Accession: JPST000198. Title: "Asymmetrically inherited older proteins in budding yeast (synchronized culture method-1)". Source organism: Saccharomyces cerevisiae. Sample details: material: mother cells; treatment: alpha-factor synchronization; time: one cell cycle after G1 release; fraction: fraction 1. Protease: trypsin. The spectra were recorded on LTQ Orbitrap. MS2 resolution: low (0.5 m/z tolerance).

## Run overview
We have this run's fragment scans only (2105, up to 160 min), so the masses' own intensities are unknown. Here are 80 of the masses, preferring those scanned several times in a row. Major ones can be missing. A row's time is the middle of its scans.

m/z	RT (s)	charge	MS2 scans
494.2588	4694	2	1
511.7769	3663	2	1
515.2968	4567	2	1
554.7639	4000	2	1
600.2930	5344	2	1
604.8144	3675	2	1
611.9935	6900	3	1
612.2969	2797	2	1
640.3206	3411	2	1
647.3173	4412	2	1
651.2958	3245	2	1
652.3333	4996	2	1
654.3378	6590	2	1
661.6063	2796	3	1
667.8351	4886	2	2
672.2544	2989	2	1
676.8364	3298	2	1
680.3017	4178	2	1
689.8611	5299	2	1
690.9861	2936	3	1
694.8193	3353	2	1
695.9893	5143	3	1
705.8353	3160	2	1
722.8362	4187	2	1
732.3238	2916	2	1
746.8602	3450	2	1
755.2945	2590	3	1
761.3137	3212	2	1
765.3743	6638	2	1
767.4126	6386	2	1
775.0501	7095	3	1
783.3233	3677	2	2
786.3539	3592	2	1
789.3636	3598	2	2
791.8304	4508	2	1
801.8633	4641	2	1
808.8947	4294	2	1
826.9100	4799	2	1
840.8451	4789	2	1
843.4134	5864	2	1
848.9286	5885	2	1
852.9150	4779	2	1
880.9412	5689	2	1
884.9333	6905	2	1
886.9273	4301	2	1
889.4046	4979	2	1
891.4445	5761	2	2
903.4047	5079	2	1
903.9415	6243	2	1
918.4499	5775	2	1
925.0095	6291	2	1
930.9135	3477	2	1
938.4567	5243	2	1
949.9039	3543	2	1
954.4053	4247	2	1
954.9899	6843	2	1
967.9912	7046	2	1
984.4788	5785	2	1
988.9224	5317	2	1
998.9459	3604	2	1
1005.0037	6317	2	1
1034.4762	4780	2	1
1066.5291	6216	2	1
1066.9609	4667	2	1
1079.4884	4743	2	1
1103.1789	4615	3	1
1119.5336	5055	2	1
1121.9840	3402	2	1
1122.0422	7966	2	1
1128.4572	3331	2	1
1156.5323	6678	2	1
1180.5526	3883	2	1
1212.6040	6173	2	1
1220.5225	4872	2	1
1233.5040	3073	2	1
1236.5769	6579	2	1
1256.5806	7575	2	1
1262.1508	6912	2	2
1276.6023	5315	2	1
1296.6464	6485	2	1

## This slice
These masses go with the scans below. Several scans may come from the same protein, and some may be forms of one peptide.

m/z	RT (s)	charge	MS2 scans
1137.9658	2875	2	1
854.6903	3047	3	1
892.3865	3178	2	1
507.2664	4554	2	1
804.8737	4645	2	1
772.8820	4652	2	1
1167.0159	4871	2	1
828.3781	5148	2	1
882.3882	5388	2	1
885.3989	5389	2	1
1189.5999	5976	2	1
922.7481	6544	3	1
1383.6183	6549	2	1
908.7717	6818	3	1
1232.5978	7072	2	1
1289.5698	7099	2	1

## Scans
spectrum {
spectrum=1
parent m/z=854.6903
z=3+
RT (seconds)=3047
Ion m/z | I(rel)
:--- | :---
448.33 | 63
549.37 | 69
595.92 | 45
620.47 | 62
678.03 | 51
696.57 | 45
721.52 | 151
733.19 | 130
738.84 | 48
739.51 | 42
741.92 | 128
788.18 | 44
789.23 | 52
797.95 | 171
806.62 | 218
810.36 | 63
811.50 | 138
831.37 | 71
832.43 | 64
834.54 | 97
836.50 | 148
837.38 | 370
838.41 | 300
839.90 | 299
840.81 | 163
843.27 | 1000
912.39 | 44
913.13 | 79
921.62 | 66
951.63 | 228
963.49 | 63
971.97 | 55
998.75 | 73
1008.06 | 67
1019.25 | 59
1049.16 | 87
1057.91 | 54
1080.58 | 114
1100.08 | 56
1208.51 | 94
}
Assignments:
  448.33 y4
  549.37 y5
  620.47 y6
  721.52 y7
  951.63 y9
  1080.58 y10
  1019.25 y19++
  678.03 b12++
  741.92 b13++
  806.62 b14++
  921.62 b16++
  971.97 b17++
  1057.91 b19++
  595.92 y11-H2O++
  1049.16 b19-H2O++
  733.19 b13-H2O++ or b13-NH3++
  1208.51 b22++ or y11
Candidate: DC(+57.02)LHPSDDENGNQETETATTAEK (confidence 90%)

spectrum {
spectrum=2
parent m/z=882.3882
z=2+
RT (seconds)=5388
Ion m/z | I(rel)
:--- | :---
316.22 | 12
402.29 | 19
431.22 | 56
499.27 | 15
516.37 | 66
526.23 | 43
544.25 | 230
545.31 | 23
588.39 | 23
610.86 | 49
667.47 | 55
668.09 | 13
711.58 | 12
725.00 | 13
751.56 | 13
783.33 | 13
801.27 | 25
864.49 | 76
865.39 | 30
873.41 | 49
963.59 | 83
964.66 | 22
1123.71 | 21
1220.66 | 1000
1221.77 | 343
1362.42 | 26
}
Assignments:
  402.29 y4
  588.39 y5
  751.56 y6
  963.59 y8
  1123.71 y9
  1220.66 y10
  610.86 y10++
  667.47 y11++
  316.22 b3
  431.22 b4
  544.25 b5
  801.27 b7
  1362.42 b11
  526.23 b5-H2O
  783.33 b7-H2O
  516.37 a5
  873.41 prec-H2O++
  545.31 b5 isotope
  964.66 y8 isotope
  1221.77 y10 isotope
Candidate: DAEDIPC(+57.02)PDYWGGLR (confidence 99%)

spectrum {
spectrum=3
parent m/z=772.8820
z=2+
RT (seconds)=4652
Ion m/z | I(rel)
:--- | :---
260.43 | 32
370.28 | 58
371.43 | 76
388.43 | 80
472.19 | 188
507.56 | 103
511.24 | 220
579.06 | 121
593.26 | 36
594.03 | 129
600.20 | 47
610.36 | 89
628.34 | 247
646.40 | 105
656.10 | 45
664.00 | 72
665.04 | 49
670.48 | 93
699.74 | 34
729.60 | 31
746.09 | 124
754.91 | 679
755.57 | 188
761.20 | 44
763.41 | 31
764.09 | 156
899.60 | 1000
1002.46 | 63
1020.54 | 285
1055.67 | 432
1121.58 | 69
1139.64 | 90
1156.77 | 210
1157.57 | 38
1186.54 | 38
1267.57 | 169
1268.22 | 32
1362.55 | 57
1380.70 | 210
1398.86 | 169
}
Assignments:
  507.56 y4
  670.48 y5
  899.60 y7
  1055.67 y9
  1156.77 y10
  579.06 y10++
  646.40 b7
  1139.64 y10-NH3
  656.10 y12-H2O++
  1398.86 y13-NH3
  472.19 b5-H2O
  628.34 b7-H2O
  1020.54 b10-H2O
  764.09 prec-H2O++
Candidate: ESGDTGVDNYLQIK(+6.02) (confidence 99%)

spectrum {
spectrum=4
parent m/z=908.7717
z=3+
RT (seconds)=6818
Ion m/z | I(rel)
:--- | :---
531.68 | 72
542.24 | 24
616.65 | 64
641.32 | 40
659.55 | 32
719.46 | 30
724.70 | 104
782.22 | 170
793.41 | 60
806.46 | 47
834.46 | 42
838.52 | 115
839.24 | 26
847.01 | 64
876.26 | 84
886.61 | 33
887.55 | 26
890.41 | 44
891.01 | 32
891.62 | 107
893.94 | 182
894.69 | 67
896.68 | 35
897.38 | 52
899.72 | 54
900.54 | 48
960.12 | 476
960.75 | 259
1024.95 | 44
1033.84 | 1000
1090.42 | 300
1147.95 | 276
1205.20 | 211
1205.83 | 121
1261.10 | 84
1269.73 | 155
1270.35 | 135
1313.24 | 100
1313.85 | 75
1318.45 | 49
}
Assignments:
  719.46 y6
  834.46 y7
  724.70 y13++
  782.22 y14++
  838.52 y15++
  960.12 y17++
  1033.84 y18++
  1090.42 y19++
  1147.95 y20++
  1205.20 y21++
  1269.73 y22++
  1313.24 y23++
  806.46 b7
  896.68 b16++
  641.32 b6-H2O
  893.94 y16-NH3++ or y16-H2O++
Candidate: VSEDDLFDQLDSEGIKVDEIIC(+57.02)GK (confidence 99%)

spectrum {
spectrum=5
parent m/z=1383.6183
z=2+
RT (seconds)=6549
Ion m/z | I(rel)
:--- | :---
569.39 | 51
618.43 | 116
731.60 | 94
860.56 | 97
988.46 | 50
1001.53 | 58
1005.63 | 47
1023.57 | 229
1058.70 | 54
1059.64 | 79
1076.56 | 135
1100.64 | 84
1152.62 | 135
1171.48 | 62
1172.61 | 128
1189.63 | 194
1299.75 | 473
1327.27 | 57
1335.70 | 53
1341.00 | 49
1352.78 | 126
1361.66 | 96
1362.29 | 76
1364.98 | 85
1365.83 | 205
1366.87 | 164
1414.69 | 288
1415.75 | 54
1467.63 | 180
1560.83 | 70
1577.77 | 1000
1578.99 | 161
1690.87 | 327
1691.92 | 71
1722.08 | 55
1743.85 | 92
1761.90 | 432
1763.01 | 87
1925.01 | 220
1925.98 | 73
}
Assignments:
  618.43 y6
  731.60 y7
  860.56 y8
  1023.57 y9
  1152.62 y10
  1299.75 y11
  1414.69 y12
  1577.77 y13
  1690.87 y14
  1761.90 y15
  1925.01 y16
  1327.27 y22++
  569.39 b5
  1076.56 b9
  1189.63 b10
  1352.78 b11
  1467.63 b12
  1743.85 b14
  1560.83 y13-NH3
  988.46 b8-NH3
  1058.70 b9-H2O
  1059.64 b9-NH3
  1172.61 b10-NH3
  1335.70 b11-NH3
  1415.75 y12 isotope
  1691.92 y14 isotope
  1763.01 y15 isotope
  1925.98 y16 isotope
Candidate: LPENDC(+57.02)LYAIYDFEYEINGNEGK (confidence 99%)

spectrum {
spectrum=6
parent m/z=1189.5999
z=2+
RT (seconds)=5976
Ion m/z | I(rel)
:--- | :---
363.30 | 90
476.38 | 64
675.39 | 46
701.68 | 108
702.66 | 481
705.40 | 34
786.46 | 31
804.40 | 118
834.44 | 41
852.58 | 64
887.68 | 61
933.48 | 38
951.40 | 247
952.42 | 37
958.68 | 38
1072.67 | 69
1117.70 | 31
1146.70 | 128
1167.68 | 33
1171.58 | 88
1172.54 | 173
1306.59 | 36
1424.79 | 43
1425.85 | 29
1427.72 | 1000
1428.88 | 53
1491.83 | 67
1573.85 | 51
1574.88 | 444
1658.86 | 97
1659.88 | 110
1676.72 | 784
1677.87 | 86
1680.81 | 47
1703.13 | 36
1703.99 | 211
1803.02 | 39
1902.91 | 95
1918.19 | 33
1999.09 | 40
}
Assignments:
  363.30 y3
  476.38 y4
  702.66 y6
  887.68 y8
  958.68 y9
  1072.67 y10
  1427.72 y13
  1574.88 y14
  1703.99 y15
  852.58 y15++
  1803.02 y16
  1918.19 y17
  675.39 b6
  804.40 b7
  951.40 b8
  1306.59 b11
  1491.83 b13
  1676.72 b15
  1902.91 b17
  705.40 y13-H2O++
  786.46 b7-H2O
  933.48 b8-H2O
  1658.86 b15-H2O
  1659.88 b15-NH3
  952.42 b8 isotope
  1428.88 y13 isotope
  1677.87 b15 isotope
Candidate: VDFVDVEFPEENAGQPEIPLK(+6.02) (confidence 99%)

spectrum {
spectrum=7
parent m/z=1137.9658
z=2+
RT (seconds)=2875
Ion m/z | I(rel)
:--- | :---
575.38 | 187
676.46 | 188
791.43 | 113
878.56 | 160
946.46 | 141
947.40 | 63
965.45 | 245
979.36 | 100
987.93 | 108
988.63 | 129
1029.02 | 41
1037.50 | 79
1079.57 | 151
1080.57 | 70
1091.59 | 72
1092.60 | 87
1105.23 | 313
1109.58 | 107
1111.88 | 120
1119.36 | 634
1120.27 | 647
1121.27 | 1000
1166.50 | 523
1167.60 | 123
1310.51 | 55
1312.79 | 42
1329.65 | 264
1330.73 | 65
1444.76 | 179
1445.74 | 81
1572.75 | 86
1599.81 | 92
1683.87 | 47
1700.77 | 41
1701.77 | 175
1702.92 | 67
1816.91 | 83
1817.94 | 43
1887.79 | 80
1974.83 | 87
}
Assignments:
  575.38 y5
  676.46 y6
  791.43 y7
  878.56 y8
  965.45 y9
  1079.57 y10
  1166.50 y11
  1329.65 y12
  1444.76 y13
  1572.75 y14
  1701.77 y15
  1816.91 y16
  1887.79 y17
  1974.83 y18
  987.93 y18++
  1037.50 y19++
  946.46 b9
  1109.58 b10
  1310.51 b12
  1599.81 b15
  1700.77 b16
  1091.59 b10-H2O
  1092.60 b10-NH3
  947.40 b9 isotope
  1080.57 y10 isotope
  1167.60 y11 isotope
  1330.73 y12 isotope
  1445.74 y13 isotope
  1702.92 y15 isotope
  1817.94 y16 isotope
Candidate: NSVSADEQDYSNSSDTGENQK (confidence 99%)

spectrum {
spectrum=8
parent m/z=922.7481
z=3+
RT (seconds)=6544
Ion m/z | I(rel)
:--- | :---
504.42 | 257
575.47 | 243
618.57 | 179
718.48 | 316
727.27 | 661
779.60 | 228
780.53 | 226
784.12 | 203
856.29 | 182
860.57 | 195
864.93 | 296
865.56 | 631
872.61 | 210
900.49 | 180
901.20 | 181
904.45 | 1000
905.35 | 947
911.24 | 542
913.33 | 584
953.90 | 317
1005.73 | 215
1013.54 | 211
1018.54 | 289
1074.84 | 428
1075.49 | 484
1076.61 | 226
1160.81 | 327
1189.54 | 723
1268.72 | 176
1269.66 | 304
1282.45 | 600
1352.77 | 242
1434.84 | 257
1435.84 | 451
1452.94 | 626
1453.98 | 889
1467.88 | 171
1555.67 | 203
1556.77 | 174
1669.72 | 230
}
Same neutral mass as scan 5, in a different charge state and at about the same time. Shared peaks include scan 5's b10, b11, b12, y6 and y8.
Assignments:
  504.42 y5
  618.57 y6
  860.57 y8
  1189.54 b10
  1352.77 b11
  1467.88 b12
  953.90 b15++
  1018.54 b16++
  1074.84 b17++
  1160.81 b19++
  1282.45 b21++
  872.61 b14++ or y15-H2O++
  1005.73 b8 or y9-H2O
Candidate: LPENDC(+57.02)LYAIYDFEYEINGNEGK (confidence 90%)

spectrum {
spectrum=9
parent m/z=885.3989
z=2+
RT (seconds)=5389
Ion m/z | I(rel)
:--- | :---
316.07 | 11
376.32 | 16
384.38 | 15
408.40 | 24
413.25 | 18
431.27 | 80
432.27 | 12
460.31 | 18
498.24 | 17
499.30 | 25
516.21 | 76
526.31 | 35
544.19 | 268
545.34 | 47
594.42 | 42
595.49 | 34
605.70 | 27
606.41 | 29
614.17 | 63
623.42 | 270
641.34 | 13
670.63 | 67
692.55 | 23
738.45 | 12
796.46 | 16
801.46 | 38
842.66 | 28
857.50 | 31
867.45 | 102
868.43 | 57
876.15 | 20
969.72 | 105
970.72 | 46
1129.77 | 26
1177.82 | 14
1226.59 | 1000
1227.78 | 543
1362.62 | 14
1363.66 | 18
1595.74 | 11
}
Against scan 2, this peptide measures about 6.02 Da heavier. The peaks in common include scan 2's b4, b5, b7 and b11. Shifted by that mass: that scan's y4 to 408.40, y5 to 594.42, y8 to 969.72, y9 to 1129.77, y10 to 1226.59.
Assignments:
  408.40 y4
  594.42 y5
  969.72 y8
  1129.77 y9
  1226.59 y10
  614.17 y10++
  670.63 y11++
  431.27 b4
  544.19 b5
  801.46 b7
  1362.62 b11
  413.25 b4-H2O
  526.31 b5-H2O
  623.42 b6-H2O
  516.21 a5
  432.27 b4 isotope
  545.34 b5 isotope
  970.72 y8 isotope
  1227.78 y10 isotope
Candidate: DAEDIPC(+57.02)PDYWGGLR(+6.02) (confidence 99%)

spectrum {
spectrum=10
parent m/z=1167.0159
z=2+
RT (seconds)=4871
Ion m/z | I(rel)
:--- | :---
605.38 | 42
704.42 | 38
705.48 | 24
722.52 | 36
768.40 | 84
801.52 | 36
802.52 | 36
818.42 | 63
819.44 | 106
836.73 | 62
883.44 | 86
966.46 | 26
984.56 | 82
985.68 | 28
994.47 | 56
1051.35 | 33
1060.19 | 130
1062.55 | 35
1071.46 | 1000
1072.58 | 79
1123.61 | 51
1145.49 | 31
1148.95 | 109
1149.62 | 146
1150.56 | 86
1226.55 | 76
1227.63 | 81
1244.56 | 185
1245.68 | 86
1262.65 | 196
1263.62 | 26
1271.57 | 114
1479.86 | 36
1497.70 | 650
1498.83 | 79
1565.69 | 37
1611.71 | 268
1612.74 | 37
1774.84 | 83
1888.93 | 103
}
Assignments:
  605.38 y5
  768.40 y6
  883.44 y7
  984.56 y8
  1071.46 y9
  1271.57 y11
  1497.70 y13
  1611.71 y14
  1774.84 y15
  1888.93 y16
  994.47 y17++
  1060.19 y18++
  722.52 b6
  1062.55 b9
  1262.65 b11
  1565.69 b14
  966.46 y8-H2O
  704.42 b6-H2O
  818.42 b7-H2O
  819.44 b7-NH3
  1145.49 b10-H2O
  1244.56 b11-H2O
  985.68 y8 isotope
  1072.58 y9 isotope
  1263.62 b11 isotope
  1498.83 y13 isotope
  1612.74 y14 isotope
Candidate: TIMVNYNPETVSTDYDEADR (confidence 99%)

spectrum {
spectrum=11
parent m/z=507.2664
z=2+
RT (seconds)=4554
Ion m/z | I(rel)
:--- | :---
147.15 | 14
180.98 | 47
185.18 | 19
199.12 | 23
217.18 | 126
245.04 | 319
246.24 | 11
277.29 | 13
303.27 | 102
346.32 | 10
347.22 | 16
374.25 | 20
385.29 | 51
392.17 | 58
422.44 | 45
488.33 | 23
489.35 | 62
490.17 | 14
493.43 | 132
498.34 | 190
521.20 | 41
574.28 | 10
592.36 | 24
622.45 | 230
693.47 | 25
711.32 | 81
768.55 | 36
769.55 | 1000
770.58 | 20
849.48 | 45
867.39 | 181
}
Assignments:
  422.44 y4
  493.43 y5
  622.45 y6
  769.55 y7
  385.29 y7++
  245.04 b2
  392.17 b3
  521.20 b4
  592.36 b5
  374.25 b3-H2O
  574.28 b5-H2O
  217.18 a2
  498.34 prec-H2O++
  770.58 y7 isotope
Candidate: DEFEALGVK(+6.02) (confidence 99%)

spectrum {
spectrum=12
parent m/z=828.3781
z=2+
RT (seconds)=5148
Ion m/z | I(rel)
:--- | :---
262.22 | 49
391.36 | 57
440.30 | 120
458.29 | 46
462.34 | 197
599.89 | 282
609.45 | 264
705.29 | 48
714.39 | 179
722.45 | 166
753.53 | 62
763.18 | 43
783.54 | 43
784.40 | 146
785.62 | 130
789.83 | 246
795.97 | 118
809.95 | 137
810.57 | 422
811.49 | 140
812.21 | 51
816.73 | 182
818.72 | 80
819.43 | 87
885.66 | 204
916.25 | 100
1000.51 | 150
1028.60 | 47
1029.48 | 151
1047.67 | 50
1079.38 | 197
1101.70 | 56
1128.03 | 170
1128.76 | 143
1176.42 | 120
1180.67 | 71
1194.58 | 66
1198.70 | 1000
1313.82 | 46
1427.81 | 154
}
Assignments:
  262.22 y2
  391.36 y3
  462.34 y4
  609.45 y5
  722.45 y6
  885.66 y7
  1000.51 y8
  1101.70 y9
  1198.70 y10
  599.89 y10++
  1313.82 y11
  1427.81 y13
  714.39 y13++
  458.29 b5
  1047.67 b10
  1194.58 b11
  1180.67 y10-H2O
  440.30 b5-H2O
  753.53 b8-H2O
  1029.48 b10-H2O
  819.43 prec-H2O++
Candidate: EVGGDPTDYLFAEDK (confidence 99%)

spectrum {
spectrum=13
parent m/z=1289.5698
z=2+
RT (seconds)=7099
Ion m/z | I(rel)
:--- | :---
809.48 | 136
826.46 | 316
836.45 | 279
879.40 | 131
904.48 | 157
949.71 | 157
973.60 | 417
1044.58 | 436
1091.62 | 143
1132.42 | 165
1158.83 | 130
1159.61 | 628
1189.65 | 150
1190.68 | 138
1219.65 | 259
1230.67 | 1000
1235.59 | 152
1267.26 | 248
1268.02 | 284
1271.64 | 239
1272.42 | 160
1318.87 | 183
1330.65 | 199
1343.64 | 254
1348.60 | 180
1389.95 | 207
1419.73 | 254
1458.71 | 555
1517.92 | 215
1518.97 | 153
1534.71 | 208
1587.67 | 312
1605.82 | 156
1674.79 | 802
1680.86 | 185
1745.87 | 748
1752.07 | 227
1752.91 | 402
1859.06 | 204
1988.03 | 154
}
Assignments:
  826.46 y6
  973.60 y7
  1044.58 y8
  1159.61 y9
  1230.67 y10
  1343.64 y11
  1458.71 y12
  1587.67 y13
  1674.79 y14
  1745.87 y15
  1859.06 y16
  1988.03 y17
  904.48 b8
  1235.59 b11
  1348.60 b12
  1419.73 b13
  1534.71 b14
  1605.82 b15
  1752.91 b16
  809.48 y6-NH3
  1330.65 b12-H2O
Candidate: FQDAEEIASEDIADAFQQMYEK (confidence 99%)

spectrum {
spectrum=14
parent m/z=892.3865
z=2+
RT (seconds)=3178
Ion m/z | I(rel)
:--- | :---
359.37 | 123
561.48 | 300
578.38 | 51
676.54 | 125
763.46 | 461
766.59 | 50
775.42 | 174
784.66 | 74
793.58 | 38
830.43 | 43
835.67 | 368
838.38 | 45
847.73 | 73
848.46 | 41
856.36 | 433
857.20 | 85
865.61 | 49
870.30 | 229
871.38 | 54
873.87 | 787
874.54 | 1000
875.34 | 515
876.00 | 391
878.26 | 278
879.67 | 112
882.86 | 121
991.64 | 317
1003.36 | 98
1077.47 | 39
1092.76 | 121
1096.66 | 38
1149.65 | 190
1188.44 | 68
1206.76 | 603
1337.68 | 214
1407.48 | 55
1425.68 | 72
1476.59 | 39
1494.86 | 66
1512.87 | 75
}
Assignments:
  359.37 y3
  561.48 y5
  676.54 y6
  763.46 y7
  991.64 y9
  1092.76 y10
  1149.65 y11
  1206.76 y12
  1337.68 y13
  784.66 y15++
  578.38 b5
  793.58 b8
  1425.68 b14
  1512.87 b15
  775.42 b8-H2O
  874.54 b9-H2O
  1494.86 b15-H2O
Candidate: ESTEMGGTVESDTTSPR (confidence 99%)

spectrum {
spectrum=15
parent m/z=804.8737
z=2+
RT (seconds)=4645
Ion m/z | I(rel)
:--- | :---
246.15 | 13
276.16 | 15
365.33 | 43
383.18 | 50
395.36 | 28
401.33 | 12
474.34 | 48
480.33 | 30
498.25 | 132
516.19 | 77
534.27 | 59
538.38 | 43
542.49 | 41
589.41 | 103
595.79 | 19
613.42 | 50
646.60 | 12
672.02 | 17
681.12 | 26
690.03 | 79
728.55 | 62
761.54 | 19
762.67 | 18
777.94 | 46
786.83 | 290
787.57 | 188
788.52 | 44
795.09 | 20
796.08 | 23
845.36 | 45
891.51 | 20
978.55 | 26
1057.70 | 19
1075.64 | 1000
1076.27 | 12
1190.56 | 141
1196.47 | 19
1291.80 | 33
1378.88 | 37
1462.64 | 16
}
Assignments:
  395.36 y3
  542.49 y4
  728.55 y6
  891.51 y7
  1075.64 y9
  538.38 y9++
  1190.56 y10
  1291.80 y11
  1378.88 y12
  690.03 y12++
  534.27 b5
  1057.70 y9-H2O
  681.12 y12-H2O++
  401.33 b4-H2O
  516.19 b5-H2O
  1196.47 b11-H2O
  796.08 prec-H2O++
Candidate: ETSTDPSYDAFLEK(+6.02) (confidence 99%)

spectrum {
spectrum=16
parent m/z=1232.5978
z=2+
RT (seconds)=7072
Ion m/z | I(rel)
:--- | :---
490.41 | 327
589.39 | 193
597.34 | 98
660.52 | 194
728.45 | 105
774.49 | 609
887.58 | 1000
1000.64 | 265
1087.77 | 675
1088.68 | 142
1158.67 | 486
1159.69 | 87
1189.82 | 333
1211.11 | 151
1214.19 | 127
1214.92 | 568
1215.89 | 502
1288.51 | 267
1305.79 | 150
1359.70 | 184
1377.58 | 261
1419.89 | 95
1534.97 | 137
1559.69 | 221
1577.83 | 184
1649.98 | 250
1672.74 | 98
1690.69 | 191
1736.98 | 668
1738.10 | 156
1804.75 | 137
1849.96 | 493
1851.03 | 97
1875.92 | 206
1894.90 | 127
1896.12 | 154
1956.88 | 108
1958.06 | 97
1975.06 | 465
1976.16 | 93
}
Assignments:
  490.41 y4
  589.39 y5
  660.52 y6
  774.49 y7
  887.58 y8
  1000.64 y9
  1087.77 y10
  1158.67 y11
  1305.79 y12
  1419.89 y13
  1534.97 y14
  1649.98 y15
  1736.98 y16
  1849.96 y17
  728.45 b7
  1377.58 b13
  1577.83 b15
  1875.92 b18
  1975.06 b19
  597.34 b6-H2O
  1359.70 b13-H2O
  1088.68 y10 isotope
  1738.10 y16 isotope
  1851.03 y17 isotope
  1976.16 b19 isotope
Candidate: EASDIVLSDDNFASILNAVEEGR (confidence 99%)

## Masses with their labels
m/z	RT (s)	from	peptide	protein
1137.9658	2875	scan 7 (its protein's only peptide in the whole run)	NSVSADEQDYSNSSDTGENQK	RNH202 (rests on one peptide)
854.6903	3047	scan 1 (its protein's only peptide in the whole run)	DC(+57.02)LHPSDDENGNQETETATTAEK	FYV10 (rests on one peptide)
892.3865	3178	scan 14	ESTEMGGTVESDTTSPR	TY2B-LR2 (or a close relative)
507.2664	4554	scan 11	DEFEALGVK(+6.02)	URA2
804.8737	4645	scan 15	ETSTDPSYDAFLEK(+6.02)	COF1
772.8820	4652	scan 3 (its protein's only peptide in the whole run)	ESGDTGVDNYLQIK(+6.02)	ALD3 (rests on one peptide)
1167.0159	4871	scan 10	TIMVNYNPETVSTDYDEADR	URA2
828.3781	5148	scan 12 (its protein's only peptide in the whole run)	EVGGDPTDYLFAEDK	CRM1 (rests on one peptide)
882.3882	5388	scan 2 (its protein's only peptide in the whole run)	DAEDIPC(+57.02)PDYWGGLR	PDX3 (rests on one peptide)
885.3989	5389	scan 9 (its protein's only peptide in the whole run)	DAEDIPC(+57.02)PDYWGGLR(+6.02)	PDX3 (rests on one peptide)
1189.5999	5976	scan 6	VDFVDVEFPEENAGQPEIPLK(+6.02)	GFA1
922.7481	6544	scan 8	LPENDC(+57.02)LYAIYDFEYEINGNEGK	COF1
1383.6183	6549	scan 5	LPENDC(+57.02)LYAIYDFEYEINGNEGK	COF1
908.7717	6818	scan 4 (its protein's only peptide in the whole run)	VSEDDLFDQLDSEGIKVDEIIC(+57.02)GK	CIC1 (rests on one peptide)
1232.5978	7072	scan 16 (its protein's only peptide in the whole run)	EASDIVLSDDNFASILNAVEEGR	ENA1 (or a close relative) (rests on one peptide)
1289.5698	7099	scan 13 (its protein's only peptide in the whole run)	FQDAEEIASEDIADAFQQMYEK	GPI8 (rests on one peptide)

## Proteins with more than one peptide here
- Scans 5, 8 and 15: 2 peptides of Cofilin (COF1, Q03048). These scans cover residues 43-79 of its 143 residues.
- Scans 10 and 11: 2 peptides of Multifunctional protein URA2 (URA2, P07259). These scans cover residues 535-543 and 1016-1035 of its 2214 residues.